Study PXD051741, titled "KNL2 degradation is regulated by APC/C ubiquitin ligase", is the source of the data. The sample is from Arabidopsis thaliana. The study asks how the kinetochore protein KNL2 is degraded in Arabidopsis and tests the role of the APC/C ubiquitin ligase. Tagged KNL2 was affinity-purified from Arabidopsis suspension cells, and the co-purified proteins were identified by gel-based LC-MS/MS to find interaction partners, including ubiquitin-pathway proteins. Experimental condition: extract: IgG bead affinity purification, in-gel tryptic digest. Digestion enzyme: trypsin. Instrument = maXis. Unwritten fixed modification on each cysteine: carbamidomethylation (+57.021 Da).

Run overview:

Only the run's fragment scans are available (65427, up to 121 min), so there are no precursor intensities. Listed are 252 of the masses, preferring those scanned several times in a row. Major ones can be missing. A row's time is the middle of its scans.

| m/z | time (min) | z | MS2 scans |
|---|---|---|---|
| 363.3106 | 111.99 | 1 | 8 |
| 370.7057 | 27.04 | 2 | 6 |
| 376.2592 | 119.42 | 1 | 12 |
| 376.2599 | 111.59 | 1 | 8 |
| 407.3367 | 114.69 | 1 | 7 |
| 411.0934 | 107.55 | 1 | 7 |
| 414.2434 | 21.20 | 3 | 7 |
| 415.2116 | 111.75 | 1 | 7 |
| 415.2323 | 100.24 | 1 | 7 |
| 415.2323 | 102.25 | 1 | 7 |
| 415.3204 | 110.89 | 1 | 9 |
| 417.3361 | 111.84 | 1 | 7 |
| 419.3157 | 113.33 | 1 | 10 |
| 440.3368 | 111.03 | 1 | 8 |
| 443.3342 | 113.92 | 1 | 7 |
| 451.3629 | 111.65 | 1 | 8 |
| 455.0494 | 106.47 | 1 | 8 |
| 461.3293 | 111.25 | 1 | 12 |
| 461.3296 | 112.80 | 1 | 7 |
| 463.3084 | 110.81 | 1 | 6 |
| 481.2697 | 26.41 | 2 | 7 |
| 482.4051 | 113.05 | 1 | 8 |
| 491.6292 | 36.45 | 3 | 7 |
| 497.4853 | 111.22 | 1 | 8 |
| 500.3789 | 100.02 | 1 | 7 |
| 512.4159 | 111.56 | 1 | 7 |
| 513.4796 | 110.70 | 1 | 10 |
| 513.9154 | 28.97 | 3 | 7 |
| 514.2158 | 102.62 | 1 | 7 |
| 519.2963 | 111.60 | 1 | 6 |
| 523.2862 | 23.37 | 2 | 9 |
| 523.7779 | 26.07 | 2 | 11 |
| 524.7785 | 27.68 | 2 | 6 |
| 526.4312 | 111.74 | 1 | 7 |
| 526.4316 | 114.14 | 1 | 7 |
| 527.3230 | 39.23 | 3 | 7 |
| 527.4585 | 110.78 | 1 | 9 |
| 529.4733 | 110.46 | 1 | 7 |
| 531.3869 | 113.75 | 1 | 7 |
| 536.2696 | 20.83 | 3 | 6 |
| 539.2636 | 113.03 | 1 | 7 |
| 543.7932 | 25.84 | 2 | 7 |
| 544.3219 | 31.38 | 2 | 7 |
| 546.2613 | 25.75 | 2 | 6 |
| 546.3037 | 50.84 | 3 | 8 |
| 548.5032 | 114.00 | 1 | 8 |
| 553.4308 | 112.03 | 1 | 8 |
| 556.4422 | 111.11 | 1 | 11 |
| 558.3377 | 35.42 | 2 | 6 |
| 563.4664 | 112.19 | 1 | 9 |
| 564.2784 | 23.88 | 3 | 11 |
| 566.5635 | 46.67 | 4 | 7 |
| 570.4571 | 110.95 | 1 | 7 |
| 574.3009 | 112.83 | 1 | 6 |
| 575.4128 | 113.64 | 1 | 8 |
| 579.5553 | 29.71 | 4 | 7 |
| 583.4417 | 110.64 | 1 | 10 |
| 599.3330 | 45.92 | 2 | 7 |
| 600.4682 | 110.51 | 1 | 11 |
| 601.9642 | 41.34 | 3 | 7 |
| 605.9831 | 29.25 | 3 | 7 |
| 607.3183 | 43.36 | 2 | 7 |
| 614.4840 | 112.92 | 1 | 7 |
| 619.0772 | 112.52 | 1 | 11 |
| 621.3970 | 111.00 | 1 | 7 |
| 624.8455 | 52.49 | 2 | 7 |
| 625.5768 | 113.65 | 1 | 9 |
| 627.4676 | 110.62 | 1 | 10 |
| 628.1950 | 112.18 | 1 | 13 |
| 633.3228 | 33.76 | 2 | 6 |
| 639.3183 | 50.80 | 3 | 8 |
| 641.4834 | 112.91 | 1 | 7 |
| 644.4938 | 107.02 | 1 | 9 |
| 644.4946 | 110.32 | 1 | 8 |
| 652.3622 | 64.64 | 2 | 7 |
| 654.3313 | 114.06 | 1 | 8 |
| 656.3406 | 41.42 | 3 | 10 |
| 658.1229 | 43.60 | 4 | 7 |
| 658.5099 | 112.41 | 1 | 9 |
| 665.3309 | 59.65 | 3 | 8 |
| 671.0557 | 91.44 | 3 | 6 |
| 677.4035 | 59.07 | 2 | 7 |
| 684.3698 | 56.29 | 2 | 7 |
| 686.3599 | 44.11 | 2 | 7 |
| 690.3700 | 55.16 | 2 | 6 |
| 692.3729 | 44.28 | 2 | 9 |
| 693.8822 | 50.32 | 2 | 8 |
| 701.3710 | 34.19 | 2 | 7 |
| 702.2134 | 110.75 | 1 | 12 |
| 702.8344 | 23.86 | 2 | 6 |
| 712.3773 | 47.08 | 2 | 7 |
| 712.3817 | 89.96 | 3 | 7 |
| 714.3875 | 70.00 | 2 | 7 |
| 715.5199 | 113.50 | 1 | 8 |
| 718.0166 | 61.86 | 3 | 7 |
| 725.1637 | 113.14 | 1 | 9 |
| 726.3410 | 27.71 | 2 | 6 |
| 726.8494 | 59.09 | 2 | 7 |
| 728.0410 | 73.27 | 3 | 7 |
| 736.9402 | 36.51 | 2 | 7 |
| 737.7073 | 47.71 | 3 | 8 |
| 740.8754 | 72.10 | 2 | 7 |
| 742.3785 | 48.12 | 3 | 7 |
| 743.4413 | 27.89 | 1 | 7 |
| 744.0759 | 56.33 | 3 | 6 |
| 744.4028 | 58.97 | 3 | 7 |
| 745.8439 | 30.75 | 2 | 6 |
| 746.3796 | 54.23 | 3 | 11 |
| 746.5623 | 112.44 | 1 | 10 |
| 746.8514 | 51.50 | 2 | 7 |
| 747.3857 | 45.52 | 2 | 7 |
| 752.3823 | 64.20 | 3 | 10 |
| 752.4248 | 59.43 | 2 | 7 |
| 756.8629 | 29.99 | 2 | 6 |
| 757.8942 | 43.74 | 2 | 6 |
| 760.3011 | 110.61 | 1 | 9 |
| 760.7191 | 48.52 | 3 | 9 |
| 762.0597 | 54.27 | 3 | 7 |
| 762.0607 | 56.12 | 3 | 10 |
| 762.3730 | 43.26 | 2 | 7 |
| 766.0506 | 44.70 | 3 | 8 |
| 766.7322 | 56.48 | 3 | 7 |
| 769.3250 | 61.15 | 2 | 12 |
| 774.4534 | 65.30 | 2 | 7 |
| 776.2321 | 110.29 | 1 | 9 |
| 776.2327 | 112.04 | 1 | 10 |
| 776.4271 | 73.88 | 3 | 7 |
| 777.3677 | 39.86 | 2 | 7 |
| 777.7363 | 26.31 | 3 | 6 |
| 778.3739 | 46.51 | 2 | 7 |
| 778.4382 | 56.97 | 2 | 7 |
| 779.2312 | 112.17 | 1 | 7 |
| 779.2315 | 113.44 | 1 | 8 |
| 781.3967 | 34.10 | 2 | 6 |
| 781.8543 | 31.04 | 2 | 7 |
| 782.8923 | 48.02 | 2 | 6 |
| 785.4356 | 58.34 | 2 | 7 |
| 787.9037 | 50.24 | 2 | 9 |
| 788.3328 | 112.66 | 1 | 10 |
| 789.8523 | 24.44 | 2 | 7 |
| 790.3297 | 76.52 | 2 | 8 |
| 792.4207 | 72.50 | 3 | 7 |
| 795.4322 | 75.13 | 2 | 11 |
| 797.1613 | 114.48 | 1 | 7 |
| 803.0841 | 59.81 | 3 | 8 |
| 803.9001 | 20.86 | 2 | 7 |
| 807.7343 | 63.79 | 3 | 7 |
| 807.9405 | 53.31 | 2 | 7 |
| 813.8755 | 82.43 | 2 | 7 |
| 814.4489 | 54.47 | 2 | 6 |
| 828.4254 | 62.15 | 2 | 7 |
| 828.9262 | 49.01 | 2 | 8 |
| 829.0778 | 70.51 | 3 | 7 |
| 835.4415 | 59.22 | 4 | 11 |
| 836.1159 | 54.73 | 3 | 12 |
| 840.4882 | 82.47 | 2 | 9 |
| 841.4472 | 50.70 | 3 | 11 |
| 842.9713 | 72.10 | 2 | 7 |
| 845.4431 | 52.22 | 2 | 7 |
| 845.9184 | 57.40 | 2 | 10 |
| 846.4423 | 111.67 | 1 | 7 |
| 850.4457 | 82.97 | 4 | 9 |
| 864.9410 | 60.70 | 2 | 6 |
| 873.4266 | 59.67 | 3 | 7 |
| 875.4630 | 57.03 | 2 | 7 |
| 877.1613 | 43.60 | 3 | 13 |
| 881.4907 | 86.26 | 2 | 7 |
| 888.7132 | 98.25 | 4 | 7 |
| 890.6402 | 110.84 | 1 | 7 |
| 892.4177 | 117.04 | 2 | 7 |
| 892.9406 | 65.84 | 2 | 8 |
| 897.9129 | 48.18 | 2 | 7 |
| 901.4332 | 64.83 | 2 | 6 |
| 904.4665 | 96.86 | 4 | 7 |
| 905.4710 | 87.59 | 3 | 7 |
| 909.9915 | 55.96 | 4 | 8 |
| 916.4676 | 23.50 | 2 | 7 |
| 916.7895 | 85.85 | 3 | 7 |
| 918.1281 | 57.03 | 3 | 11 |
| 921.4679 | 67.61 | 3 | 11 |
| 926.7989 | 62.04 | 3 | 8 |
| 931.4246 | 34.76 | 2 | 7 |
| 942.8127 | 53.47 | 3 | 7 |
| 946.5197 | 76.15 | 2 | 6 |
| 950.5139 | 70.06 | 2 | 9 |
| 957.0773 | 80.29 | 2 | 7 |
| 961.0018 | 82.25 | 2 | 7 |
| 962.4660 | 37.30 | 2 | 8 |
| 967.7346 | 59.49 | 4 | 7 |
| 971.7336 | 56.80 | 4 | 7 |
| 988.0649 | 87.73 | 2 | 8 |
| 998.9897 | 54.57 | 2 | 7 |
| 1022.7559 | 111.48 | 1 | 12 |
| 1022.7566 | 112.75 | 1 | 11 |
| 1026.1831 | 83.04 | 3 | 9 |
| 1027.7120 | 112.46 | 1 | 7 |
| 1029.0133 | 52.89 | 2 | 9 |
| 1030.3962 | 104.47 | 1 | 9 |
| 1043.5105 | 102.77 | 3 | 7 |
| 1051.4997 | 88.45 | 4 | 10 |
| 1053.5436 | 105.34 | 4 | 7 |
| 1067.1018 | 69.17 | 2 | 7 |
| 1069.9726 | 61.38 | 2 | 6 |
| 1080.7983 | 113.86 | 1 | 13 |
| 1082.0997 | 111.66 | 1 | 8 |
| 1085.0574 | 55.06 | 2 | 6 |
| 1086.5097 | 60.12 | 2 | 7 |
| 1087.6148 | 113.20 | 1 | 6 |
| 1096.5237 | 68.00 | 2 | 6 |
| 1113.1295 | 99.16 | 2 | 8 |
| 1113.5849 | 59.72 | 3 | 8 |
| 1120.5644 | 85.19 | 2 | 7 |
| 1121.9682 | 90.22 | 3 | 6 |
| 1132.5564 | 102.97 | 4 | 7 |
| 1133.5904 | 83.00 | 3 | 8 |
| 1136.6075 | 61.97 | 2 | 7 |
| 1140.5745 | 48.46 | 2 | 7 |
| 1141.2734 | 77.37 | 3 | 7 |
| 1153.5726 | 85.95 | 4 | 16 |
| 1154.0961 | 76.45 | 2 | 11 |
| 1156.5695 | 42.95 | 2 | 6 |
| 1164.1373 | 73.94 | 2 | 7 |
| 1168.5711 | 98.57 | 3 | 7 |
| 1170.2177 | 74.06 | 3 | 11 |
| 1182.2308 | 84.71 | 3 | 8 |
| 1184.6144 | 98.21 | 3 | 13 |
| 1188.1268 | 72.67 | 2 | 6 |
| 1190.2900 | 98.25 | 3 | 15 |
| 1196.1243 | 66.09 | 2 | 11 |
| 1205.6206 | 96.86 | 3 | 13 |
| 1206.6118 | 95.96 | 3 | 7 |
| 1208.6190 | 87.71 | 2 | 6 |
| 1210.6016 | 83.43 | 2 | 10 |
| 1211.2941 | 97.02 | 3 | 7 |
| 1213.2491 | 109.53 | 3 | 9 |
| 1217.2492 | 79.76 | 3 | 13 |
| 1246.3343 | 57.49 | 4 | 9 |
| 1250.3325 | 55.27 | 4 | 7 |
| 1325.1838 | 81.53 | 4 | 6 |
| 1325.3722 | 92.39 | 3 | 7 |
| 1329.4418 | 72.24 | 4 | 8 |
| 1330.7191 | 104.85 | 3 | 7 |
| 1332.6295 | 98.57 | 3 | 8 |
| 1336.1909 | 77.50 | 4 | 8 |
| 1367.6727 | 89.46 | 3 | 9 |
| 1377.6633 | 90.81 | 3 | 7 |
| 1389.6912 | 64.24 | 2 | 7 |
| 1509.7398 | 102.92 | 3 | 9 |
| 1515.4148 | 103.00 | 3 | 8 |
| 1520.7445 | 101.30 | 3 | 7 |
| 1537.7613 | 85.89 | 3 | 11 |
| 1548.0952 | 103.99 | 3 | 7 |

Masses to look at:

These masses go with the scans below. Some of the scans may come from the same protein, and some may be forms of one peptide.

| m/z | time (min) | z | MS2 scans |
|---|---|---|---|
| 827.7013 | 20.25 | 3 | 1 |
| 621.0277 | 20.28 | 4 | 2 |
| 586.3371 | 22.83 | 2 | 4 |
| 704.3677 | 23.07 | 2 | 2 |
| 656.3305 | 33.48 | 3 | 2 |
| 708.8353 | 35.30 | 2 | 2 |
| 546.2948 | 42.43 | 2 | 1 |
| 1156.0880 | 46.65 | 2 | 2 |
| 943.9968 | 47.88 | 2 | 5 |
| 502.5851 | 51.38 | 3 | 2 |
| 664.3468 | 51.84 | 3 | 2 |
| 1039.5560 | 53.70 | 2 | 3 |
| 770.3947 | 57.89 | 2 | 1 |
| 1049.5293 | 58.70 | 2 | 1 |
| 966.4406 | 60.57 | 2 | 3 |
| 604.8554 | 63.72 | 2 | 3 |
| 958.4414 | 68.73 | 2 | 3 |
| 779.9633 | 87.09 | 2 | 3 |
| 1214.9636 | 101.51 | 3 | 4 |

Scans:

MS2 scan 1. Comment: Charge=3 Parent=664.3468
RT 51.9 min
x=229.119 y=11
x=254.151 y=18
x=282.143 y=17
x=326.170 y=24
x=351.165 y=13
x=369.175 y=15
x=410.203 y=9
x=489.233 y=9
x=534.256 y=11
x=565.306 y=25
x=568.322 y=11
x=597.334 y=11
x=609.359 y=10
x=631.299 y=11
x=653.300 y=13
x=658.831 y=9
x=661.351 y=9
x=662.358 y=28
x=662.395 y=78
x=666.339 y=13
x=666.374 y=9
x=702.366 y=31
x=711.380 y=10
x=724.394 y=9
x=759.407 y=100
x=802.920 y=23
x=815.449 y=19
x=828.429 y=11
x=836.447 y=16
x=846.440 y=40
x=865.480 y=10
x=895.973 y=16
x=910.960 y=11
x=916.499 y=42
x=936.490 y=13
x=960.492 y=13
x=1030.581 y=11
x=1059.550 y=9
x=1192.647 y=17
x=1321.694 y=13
Matched peaks: 565.306 y4; 702.366 y5 +H; 815.449 y6 +L; 916.499 y7 +T; 1192.647 y9 +YL; 1321.694 y10 +E; 661.351 y10++; 759.407 y12++ +PV; 802.920 y13++ +S; 846.440 y14++ +S; 895.973 y15++ +V; 282.143 b3-H2O; 369.175 b4-H2O; 229.119 VE internal; 326.170 PVE internal; 489.233 PVEY internal
Sequence: EAVSSPVEYLTLHYQVR - 0.99
From: Regulator of nonsense transcripts 1 homolog (UPF1, Q9FJR0)

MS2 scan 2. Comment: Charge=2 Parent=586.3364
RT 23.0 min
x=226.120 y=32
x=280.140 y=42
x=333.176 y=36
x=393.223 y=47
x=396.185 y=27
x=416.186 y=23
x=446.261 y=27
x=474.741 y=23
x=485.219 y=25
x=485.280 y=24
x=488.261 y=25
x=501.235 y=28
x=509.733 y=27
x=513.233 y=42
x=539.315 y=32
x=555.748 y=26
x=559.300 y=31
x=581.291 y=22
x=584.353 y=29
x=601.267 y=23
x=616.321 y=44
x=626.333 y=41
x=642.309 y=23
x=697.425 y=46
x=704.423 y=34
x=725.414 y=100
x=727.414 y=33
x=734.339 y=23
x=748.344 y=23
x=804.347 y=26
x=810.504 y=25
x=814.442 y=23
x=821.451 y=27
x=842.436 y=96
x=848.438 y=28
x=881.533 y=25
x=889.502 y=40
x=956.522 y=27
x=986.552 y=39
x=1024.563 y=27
Matched peaks: no assignments
Sequence: no reliable match

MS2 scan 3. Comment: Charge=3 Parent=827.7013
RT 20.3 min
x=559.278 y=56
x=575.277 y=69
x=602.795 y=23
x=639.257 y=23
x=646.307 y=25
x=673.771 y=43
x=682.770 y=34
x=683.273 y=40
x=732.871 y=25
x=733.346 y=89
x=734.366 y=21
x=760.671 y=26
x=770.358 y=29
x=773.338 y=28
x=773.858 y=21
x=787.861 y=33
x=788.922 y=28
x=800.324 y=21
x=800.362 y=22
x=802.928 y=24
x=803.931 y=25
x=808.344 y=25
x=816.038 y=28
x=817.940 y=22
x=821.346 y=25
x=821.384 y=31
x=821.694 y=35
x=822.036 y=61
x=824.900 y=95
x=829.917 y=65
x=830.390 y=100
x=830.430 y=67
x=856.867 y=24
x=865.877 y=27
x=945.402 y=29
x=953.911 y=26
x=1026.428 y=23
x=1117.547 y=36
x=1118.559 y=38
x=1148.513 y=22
Matched peaks: 575.277 y7; 646.307 y8 +A; 733.346 y9 +S; 1117.547 y13; 559.278 y13++; 602.795 y14++ +S; 639.257 b14++; 682.770 b15++ +S; 953.911 b21++; 673.771 b15-H2O++; 865.877 b19-H2O++; 821.694 precursor-H2O+++; 822.036 precursor-NH3+++; 683.273 b15++ M+1; 1118.559 y13 M+1
Sequence: GEGGAAADHHSEASSPSSLSAGAGN[Deamidated]GAK - 0.55
From: Regulator of nonsense transcripts 1 homolog (UPF1, Q9FJR0), if the peptide is right

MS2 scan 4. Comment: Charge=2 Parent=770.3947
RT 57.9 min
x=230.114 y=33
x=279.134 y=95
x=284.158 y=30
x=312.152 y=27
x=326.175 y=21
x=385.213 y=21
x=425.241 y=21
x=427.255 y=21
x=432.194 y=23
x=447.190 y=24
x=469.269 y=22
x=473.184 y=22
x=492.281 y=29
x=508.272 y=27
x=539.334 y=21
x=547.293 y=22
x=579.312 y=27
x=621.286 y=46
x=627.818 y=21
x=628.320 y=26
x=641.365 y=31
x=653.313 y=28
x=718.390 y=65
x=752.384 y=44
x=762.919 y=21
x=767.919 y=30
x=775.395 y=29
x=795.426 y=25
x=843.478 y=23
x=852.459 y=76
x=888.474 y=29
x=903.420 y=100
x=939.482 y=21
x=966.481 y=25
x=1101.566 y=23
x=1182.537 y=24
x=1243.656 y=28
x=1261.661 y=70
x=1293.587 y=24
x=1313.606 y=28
Matched peaks: 279.134 y2 +PY; 641.365 b6; 852.459 b9 +PGG; 1261.661 b13; 1243.656 b13-H2O
Sequence: VPLSPFPGGPPSQPY - 0.85
From: Regulator of nonsense transcripts 1 homolog (UPF1, Q9FJR0)

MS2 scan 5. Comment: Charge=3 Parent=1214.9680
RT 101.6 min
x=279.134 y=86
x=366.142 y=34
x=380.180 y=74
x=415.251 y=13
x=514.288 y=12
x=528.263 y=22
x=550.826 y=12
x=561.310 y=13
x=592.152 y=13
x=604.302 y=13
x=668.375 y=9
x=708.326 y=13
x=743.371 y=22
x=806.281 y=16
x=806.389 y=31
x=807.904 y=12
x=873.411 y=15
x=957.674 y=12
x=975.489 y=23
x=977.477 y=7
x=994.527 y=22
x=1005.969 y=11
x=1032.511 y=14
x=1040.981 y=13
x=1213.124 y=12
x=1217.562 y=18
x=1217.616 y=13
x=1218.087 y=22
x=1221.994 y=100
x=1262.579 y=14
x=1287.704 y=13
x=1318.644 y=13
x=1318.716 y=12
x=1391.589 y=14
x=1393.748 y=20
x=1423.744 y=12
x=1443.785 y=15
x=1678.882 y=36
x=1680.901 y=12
Matched peaks: no assignments
Sequence: no peptide assigned

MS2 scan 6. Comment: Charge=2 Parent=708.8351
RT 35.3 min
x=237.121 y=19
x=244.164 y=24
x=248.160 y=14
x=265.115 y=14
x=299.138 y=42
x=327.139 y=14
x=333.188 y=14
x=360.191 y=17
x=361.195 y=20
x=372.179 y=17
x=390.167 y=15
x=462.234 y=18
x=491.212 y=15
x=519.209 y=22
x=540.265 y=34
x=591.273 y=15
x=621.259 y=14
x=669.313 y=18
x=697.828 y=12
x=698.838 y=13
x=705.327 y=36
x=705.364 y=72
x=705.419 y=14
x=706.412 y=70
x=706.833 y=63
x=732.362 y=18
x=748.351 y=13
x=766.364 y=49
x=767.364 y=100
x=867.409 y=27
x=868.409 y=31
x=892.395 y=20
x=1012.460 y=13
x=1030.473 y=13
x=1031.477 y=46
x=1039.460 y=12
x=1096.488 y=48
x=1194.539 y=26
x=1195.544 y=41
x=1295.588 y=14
Matched peaks: 248.160 y2 +TK
Sequence: GVSVYADGSFEGTK - 0.60
From: Protein HASTY 1 (HST1, Q0WP44), if the peptide is right

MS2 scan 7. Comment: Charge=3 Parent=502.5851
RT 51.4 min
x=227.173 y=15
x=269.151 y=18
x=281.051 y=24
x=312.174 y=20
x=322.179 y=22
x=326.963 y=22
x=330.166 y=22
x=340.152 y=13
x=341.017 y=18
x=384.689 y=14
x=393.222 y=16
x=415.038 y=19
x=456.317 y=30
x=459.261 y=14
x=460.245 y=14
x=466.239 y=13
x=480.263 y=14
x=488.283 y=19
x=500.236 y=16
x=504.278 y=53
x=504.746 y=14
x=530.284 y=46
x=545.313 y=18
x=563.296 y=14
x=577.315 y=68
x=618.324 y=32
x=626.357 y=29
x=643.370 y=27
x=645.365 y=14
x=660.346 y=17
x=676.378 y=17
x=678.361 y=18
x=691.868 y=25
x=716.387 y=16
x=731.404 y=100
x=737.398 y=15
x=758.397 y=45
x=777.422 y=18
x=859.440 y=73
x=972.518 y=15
Matched peaks: 393.222 y3 +AFR; 530.284 y4 +H; 643.370 y5 +L; 758.397 y6 +D; 859.440 y7 +T; 972.518 y8 +L; 330.166 LTD internal
Sequence: VDMSTLTDLHAFR - 0.99
From: Protein HASTY 1 (HST1, Q0WP44)

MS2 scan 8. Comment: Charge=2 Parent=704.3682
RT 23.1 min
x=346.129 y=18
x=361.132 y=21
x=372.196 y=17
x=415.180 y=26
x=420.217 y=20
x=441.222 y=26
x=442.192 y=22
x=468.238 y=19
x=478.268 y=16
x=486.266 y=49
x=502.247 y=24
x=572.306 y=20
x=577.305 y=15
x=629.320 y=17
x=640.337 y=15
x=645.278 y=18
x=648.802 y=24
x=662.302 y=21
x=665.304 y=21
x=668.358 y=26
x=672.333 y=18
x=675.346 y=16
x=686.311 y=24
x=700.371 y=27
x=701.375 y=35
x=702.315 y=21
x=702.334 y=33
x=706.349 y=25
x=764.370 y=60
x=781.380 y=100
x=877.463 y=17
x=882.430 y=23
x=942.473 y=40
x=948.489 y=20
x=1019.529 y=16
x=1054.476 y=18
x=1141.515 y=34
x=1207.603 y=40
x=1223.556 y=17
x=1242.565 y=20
Matched peaks: 502.247 y4; 665.304 y5 +Y; 764.370 y6 +V; 877.463 y7 +I; 948.489 y8 +A; 1019.529 y9 +A; 1207.603 y11 +TS; 700.371 y6-CH4SO
Sequence: TVTSAAIVYHM[Oxidation]AK - 0.99
From: Regulator of nonsense transcripts 1 homolog (UPF1, Q9FJR0)

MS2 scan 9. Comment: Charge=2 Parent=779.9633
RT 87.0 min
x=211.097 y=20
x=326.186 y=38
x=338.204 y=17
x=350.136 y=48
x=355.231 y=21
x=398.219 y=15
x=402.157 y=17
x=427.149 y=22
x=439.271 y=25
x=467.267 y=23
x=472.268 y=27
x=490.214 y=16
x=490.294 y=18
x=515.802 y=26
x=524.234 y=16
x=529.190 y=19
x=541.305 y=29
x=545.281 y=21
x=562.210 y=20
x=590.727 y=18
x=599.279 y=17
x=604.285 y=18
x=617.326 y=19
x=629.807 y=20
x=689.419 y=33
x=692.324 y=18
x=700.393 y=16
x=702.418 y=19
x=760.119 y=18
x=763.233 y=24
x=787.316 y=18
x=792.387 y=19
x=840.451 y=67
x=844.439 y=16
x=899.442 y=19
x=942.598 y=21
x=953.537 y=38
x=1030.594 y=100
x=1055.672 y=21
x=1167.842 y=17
Matched peaks: 942.598 y8; 1055.672 y9 +L; 617.326 b6; 840.451 b8-H2O
Sequence: GIFEGLLQQLLSLK - 0.60
From: Protein HASTY 1 (HST1, Q0WP44), if the peptide is right

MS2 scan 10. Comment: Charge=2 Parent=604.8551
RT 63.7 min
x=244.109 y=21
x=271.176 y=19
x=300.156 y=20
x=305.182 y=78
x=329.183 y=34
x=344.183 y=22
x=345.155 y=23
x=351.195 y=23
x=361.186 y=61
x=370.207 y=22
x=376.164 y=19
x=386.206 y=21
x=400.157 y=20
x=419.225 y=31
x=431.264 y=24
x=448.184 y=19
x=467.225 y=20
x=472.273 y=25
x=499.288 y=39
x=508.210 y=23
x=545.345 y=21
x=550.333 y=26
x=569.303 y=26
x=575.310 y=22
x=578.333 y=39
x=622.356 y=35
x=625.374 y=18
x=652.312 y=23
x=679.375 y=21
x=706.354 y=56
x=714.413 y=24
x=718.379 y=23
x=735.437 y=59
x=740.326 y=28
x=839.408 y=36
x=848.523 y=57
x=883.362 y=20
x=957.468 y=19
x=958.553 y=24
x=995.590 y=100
Matched peaks: 305.182 y3 +SAK; 622.356 y6 +GFI; 735.437 y7 +L; 848.523 y8 +L; 995.590 y9 +F; 361.186 b3 +NVF; 419.225 FISA internal; 431.264 FLLG internal
Sequence: NVFLLGFISAK - 0.99
From: Regulator of nonsense transcripts 1 homolog (UPF1, Q9FJR0)

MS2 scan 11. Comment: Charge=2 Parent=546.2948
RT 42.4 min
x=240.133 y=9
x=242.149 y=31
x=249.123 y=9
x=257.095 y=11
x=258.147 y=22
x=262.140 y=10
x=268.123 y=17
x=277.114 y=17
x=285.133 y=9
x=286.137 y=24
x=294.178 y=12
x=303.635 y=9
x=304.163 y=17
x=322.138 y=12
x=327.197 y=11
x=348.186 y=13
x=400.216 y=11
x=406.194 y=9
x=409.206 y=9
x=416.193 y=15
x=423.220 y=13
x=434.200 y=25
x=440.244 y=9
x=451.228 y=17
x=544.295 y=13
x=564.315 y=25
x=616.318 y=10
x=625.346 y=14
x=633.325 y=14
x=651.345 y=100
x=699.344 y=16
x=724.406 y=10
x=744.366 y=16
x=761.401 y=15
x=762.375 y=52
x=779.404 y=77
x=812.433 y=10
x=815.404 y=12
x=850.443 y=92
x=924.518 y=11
Matched peaks: 304.163 y2 +ER; 451.228 y3 +F; 564.315 y4 +L; 651.345 y5 +S; 779.404 y6 +Q; 850.443 y7 +A; 242.149 b3 +AGL; 434.200 y3-NH3; 633.325 y5-H2O; 761.401 y6-H2O; 762.375 y6-NH3; 400.216 LAQS internal
Sequence: AGLAQSLFER - 0.99
From: Regulator of nonsense transcripts 1 homolog (UPF1, Q9FJR0)

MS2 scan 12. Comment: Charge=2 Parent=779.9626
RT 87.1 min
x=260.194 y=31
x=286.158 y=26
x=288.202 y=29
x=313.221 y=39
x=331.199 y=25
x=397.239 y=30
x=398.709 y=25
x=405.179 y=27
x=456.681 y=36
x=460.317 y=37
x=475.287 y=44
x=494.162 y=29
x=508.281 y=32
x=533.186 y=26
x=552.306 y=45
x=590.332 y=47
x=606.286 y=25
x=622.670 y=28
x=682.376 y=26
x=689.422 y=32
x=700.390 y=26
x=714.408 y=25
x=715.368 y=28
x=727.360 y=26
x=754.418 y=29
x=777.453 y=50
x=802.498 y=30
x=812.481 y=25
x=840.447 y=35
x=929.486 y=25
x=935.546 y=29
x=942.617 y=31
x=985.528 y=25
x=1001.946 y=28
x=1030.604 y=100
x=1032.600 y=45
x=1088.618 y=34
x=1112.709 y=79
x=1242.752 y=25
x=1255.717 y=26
Matched peaks: 260.194 y2 +LK; 460.317 y4 +LS; 942.617 y8; 1112.709 y10 +GL; 812.481 y7-NH3; 840.447 b8-H2O
Sequence: GIFEGLLQQLLSLK - 0.90
From: Protein HASTY 1 (HST1, Q0WP44)

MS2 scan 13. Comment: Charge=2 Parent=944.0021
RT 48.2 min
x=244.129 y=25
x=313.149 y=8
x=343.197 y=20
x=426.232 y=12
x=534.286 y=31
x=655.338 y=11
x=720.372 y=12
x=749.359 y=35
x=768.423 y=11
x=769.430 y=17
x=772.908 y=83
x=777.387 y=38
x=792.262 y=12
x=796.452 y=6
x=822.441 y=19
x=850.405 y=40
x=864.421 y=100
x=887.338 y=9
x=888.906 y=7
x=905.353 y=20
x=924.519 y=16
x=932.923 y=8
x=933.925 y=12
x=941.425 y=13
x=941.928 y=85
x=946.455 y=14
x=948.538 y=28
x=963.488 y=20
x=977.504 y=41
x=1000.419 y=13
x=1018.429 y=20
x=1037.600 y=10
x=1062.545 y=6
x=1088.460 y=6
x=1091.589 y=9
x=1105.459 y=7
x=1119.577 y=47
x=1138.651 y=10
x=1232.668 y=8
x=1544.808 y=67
Matched peaks: 749.359 y6; 850.405 y7 +T; 963.488 y8 +I; 1119.577 y10 +GV; 1232.668 y11 +I; 1544.808 y14 +PSQ; 772.908 y14++; 822.441 y15++ +V; 244.129 b3 +SGV; 343.197 b4 +V; 655.338 b7 +PSQ; 768.423 b8 +I; 924.519 b10 +GV; 1037.600 b11 +I; 1138.651 b12 +T; 946.455 y8-NH3; 313.149 PSQ internal; 426.232 PSQI internal
Sequence: SGVVPSQIGVITPYEGQR - 0.90
From: Regulator of nonsense transcripts 1 homolog (UPF1, Q9FJR0)

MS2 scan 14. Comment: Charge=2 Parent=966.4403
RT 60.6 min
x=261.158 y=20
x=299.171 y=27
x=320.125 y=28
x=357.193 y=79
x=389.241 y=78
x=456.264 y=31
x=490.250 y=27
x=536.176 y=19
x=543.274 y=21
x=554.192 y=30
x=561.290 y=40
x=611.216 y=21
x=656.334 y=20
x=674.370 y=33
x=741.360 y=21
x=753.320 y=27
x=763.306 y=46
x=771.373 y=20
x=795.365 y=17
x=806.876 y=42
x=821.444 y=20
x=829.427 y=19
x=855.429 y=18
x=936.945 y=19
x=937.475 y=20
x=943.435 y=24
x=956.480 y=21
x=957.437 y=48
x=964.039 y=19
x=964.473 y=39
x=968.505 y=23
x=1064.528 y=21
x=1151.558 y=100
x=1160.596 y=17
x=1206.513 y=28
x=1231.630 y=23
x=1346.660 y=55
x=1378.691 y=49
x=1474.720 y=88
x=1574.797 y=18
Matched peaks: 490.250 y4; 561.290 y5 +A; 674.370 y6 +L; 821.444 y7 +F; 1064.528 y9 +QD; 1151.558 y10 +S; 1378.691 y13 +GGI; 806.876 y15++ +SM[Oxidation]; 320.125 b3 +DGF; 554.192 b5 +SM[Oxidation]; 611.216 b6 +G; 543.274 y5-H2O; 536.176 b5-H2O; 763.306 b8-H2O; 957.437 precursor-H2O++; 261.158 FL internal
Sequence: DGFSM[Oxidation]GGISQDFLADDIK - 0.99
From: Regulator of nonsense transcripts 1 homolog (UPF1, Q9FJR0)

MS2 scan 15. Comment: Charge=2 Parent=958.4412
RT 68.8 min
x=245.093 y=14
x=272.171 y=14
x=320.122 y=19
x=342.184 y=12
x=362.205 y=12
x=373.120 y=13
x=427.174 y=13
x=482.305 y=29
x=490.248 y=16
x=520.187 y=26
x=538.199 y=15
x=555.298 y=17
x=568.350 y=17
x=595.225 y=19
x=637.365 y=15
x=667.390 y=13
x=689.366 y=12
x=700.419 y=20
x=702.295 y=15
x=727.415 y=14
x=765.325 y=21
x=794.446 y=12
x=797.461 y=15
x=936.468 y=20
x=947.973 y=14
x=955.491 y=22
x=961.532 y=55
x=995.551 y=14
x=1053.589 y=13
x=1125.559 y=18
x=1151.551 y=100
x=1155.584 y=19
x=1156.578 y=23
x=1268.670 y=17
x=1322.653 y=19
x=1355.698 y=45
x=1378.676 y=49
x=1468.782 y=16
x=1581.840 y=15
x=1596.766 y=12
Compared with scan 14, the neutral mass is about 16.00 Da lighter. Recurring here: scan 14's b3, y4, y10 and y13. Shifted by that mass: that scan's b5 to 538.199, b6 to 595.225.
Matched peaks: 490.248 y4; 936.468 y8; 1151.551 y10 +SQ; 1378.676 y13 +GGI; 1596.766 y15 +SM; 320.122 b3 +DGF; 538.199 b5 +SM; 595.225 b6 +G; 765.325 b8 +GI; 520.187 b5-H2O
Sequence: DGFSMGGISQDFLADDIK - 0.90
From: Regulator of nonsense transcripts 1 homolog (UPF1, Q9FJR0)

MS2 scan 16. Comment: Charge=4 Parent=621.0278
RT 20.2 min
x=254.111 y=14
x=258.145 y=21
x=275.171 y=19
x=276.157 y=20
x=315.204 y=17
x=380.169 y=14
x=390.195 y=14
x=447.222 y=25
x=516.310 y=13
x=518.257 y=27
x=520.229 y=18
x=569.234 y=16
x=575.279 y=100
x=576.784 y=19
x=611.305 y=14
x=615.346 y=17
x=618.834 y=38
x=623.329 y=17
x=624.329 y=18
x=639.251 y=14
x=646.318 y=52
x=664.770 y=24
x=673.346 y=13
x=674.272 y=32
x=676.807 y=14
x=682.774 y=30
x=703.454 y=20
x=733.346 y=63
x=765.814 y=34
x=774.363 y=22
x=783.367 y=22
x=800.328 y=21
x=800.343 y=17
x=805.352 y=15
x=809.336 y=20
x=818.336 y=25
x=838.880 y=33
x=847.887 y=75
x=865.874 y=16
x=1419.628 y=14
Matched peaks: 275.171 y3 +GAK; 390.195 y4 +N[Deamidated]; 447.222 y5 +G; 518.257 y6 +A; 575.279 y7 +G; 646.318 y8 +A; 733.346 y9 +S; 639.251 b14++; 682.774 b15++ +S; 818.336 b18++ +PSS; 258.145 y3-NH3; 765.814 b17-H2O++; 809.336 b18-H2O++; 865.874 b19-H2O++
Sequence: GEGGAAADHHSEASSPSSLSAGAGN[Deamidated]GAK - 0.85
From: Regulator of nonsense transcripts 1 homolog (UPF1, Q9FJR0)

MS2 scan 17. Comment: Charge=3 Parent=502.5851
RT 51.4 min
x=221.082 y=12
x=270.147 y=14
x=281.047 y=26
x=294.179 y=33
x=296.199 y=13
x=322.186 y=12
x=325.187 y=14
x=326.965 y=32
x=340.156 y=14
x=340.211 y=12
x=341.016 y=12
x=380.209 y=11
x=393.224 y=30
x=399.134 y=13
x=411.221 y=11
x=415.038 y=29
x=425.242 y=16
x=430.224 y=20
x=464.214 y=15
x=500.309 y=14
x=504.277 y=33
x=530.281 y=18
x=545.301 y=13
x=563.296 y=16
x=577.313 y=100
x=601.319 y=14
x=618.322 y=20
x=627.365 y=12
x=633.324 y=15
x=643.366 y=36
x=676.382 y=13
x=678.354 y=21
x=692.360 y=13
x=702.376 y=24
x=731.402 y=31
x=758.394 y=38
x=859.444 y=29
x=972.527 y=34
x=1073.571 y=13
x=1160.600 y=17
Same precursor as scan 7 and at about the same time. Shared peaks include that scan's y3, y4, y5, y6, y7 and y8.
Matched peaks: 322.186 y2 +FR; 393.224 y3 +A; 530.281 y4 +H; 643.366 y5 +L; 758.394 y6 +D; 859.444 y7 +T; 430.224 y7++; 972.527 y8 +L; 1073.571 y9 +T; 1160.600 y10 +S
Sequence: VDMSTLTDLHAFR - 0.99
From: Protein HASTY 1 (HST1, Q0WP44)

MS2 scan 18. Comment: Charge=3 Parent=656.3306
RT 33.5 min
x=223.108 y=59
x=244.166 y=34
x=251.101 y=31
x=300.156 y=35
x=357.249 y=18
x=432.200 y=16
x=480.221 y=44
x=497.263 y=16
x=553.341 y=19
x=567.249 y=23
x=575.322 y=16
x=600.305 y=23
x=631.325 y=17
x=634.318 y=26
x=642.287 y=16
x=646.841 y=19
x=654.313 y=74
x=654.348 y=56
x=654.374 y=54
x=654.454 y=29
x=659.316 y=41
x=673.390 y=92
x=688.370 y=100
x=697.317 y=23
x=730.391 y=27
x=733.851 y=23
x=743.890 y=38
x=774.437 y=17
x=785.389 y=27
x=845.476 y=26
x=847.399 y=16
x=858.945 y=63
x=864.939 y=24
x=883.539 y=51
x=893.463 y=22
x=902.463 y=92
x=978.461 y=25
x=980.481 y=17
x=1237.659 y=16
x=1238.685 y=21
Matched peaks: 553.341 y5; 1237.659 y11; 858.945 y16++; 902.463 y17++ +S; 251.101 b2 +YS; 893.463 y17-H2O++; 223.108 a2
Sequence: YSGDAVHPSWQSVGHVIK - 0.60
From: Regulator of nonsense transcripts 1 homolog (UPF1, Q9FJR0), if the peptide is right

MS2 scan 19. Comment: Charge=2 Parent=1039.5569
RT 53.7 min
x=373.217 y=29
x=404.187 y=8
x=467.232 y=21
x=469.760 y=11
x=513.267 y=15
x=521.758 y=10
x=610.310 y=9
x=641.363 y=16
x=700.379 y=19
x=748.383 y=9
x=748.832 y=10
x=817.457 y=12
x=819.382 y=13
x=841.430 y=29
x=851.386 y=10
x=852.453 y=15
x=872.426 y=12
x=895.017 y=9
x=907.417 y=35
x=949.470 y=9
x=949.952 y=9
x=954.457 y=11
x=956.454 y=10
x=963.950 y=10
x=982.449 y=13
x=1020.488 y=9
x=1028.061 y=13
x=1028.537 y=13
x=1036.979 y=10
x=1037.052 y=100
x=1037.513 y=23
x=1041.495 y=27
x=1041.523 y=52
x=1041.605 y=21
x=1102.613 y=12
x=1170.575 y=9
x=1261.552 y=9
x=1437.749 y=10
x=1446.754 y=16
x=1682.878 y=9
Compared with scan 4, the neutral mass is about 538.32 Da heavier. The peaks in common include scan 4's b6 and b9. Moved by the same mass: scan 4's y2 to 817.457 (y7 here).
Matched peaks: 373.217 y3 +PTR; 817.457 y7; 1437.749 y14; 841.430 y16++ +PF; 641.363 b6; 852.453 b9 +PGG; 1028.537 b11-H2O
Sequence: VPLSPFPGGPPSQPYAIPTR - 0.90
From: Regulator of nonsense transcripts 1 homolog (UPF1, Q9FJR0)

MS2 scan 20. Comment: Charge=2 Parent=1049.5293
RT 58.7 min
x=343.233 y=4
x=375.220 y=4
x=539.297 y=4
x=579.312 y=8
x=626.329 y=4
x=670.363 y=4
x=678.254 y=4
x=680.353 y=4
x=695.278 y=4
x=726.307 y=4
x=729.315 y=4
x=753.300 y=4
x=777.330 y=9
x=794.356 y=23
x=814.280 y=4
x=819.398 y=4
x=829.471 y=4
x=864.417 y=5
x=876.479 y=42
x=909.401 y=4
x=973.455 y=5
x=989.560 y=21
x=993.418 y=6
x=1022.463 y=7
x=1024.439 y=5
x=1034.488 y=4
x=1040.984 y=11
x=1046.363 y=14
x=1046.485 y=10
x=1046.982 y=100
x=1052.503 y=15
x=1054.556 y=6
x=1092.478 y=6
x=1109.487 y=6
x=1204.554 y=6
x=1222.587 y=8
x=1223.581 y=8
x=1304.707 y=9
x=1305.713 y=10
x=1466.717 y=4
Matched peaks: 375.220 y3 +EVK; 579.312 y5 +GF; 680.353 y6 +T; 876.479 y8 +PV; 989.560 y9 +I; 1304.707 y12 +SEV; 695.278 b6; 794.356 b7 +V; 1109.487 b10 +SEV; 1222.587 b11 +I; 678.254 b6-NH3; 777.330 b7-NH3; 1092.478 b10-NH3; 1204.554 b11-H2O; 1223.581 b11 M+1; 1305.713 y12 M+1
Sequence: SAMYNQVSEVIPVTGFEVK - 0.90
From: SAP domain-containing protein (AXX17_At4g45060, A0A178V0X9)

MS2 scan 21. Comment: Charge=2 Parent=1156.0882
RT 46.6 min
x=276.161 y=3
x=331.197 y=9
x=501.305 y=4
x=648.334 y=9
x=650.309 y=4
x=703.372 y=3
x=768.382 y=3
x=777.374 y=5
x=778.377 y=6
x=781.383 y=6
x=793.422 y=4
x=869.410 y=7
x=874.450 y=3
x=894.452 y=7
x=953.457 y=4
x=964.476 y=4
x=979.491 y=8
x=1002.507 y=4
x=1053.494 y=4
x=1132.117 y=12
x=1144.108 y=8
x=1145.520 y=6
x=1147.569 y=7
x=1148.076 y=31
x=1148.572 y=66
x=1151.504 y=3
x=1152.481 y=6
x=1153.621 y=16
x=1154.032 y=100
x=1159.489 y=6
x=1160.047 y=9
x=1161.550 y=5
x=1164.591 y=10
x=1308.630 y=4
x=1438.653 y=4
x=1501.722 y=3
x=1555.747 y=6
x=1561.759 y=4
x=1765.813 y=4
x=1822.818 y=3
Matched peaks: 703.372 y6; 1501.722 y14; 793.422 b8-NH3; 953.457 b9-NH3; 1147.569 precursor-NH3++
Sequence: QGQGQVLVCAPSNVAVDQLAEK - 0.60
From: Regulator of nonsense transcripts 1 homolog (UPF1, Q9FJR0), if the peptide is right

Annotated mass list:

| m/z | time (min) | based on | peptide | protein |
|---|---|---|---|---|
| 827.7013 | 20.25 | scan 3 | GEGGAAADHHSEASSPSSLSAGAGN[Deamidated]GAK (uncertain) | UPF1, if the peptide is right |
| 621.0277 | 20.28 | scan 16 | GEGGAAADHHSEASSPSSLSAGAGN[Deamidated]GAK | UPF1 |
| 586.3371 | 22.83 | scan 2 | unknown | - |
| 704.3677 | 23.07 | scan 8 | TVTSAAIVYHM[Oxidation]AK | UPF1 |
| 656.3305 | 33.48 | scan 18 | YSGDAVHPSWQSVGHVIK (uncertain) | UPF1, if the peptide is right |
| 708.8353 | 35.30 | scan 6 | GVSVYADGSFEGTK (uncertain) | HST1, if the peptide is right |
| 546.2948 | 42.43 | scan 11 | AGLAQSLFER | UPF1 |
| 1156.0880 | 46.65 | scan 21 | QGQGQVLVCAPSNVAVDQLAEK (uncertain) | UPF1, if the peptide is right |
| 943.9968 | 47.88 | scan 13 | SGVVPSQIGVITPYEGQR | UPF1 |
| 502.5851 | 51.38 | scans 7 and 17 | VDMSTLTDLHAFR | HST1 |
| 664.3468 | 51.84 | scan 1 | EAVSSPVEYLTLHYQVR | UPF1 |
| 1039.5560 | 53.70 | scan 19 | VPLSPFPGGPPSQPYAIPTR | UPF1 |
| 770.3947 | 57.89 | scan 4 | VPLSPFPGGPPSQPY | UPF1 |
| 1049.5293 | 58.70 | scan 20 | SAMYNQVSEVIPVTGFEVK | SAP domain-containing protein (A0A178V0X9) |
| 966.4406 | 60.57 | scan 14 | DGFSM[Oxidation]GGISQDFLADDIK | UPF1 |
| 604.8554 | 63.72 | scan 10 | NVFLLGFISAK | UPF1 |
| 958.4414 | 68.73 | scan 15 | DGFSMGGISQDFLADDIK | UPF1 |
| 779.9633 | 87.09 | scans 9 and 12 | GIFEGLLQQLLSLK | HST1 |
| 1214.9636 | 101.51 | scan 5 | unknown | - |

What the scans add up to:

- Scans 1, 4, 8, 10, 11, 13, 14, 15, 16 and 19: 9 peptides of Regulator of nonsense transcripts 1 homolog (UPF1, Q9FJR0). These scans cover residues 62-89, 209-219, 517-529, 568-584, 698-707, 803-820, 1002-1021 and 1096-1113 of its 1254 residues. Scans 3, 18 and 21 may belong here too.
- Scans 7, 12 and 17: 2 peptides of Protein HASTY 1 (HST1, Q0WP44). These scans cover residues 545-558 and 1000-1012 of its 1202 residues. Scans 6 and 9 may belong here too.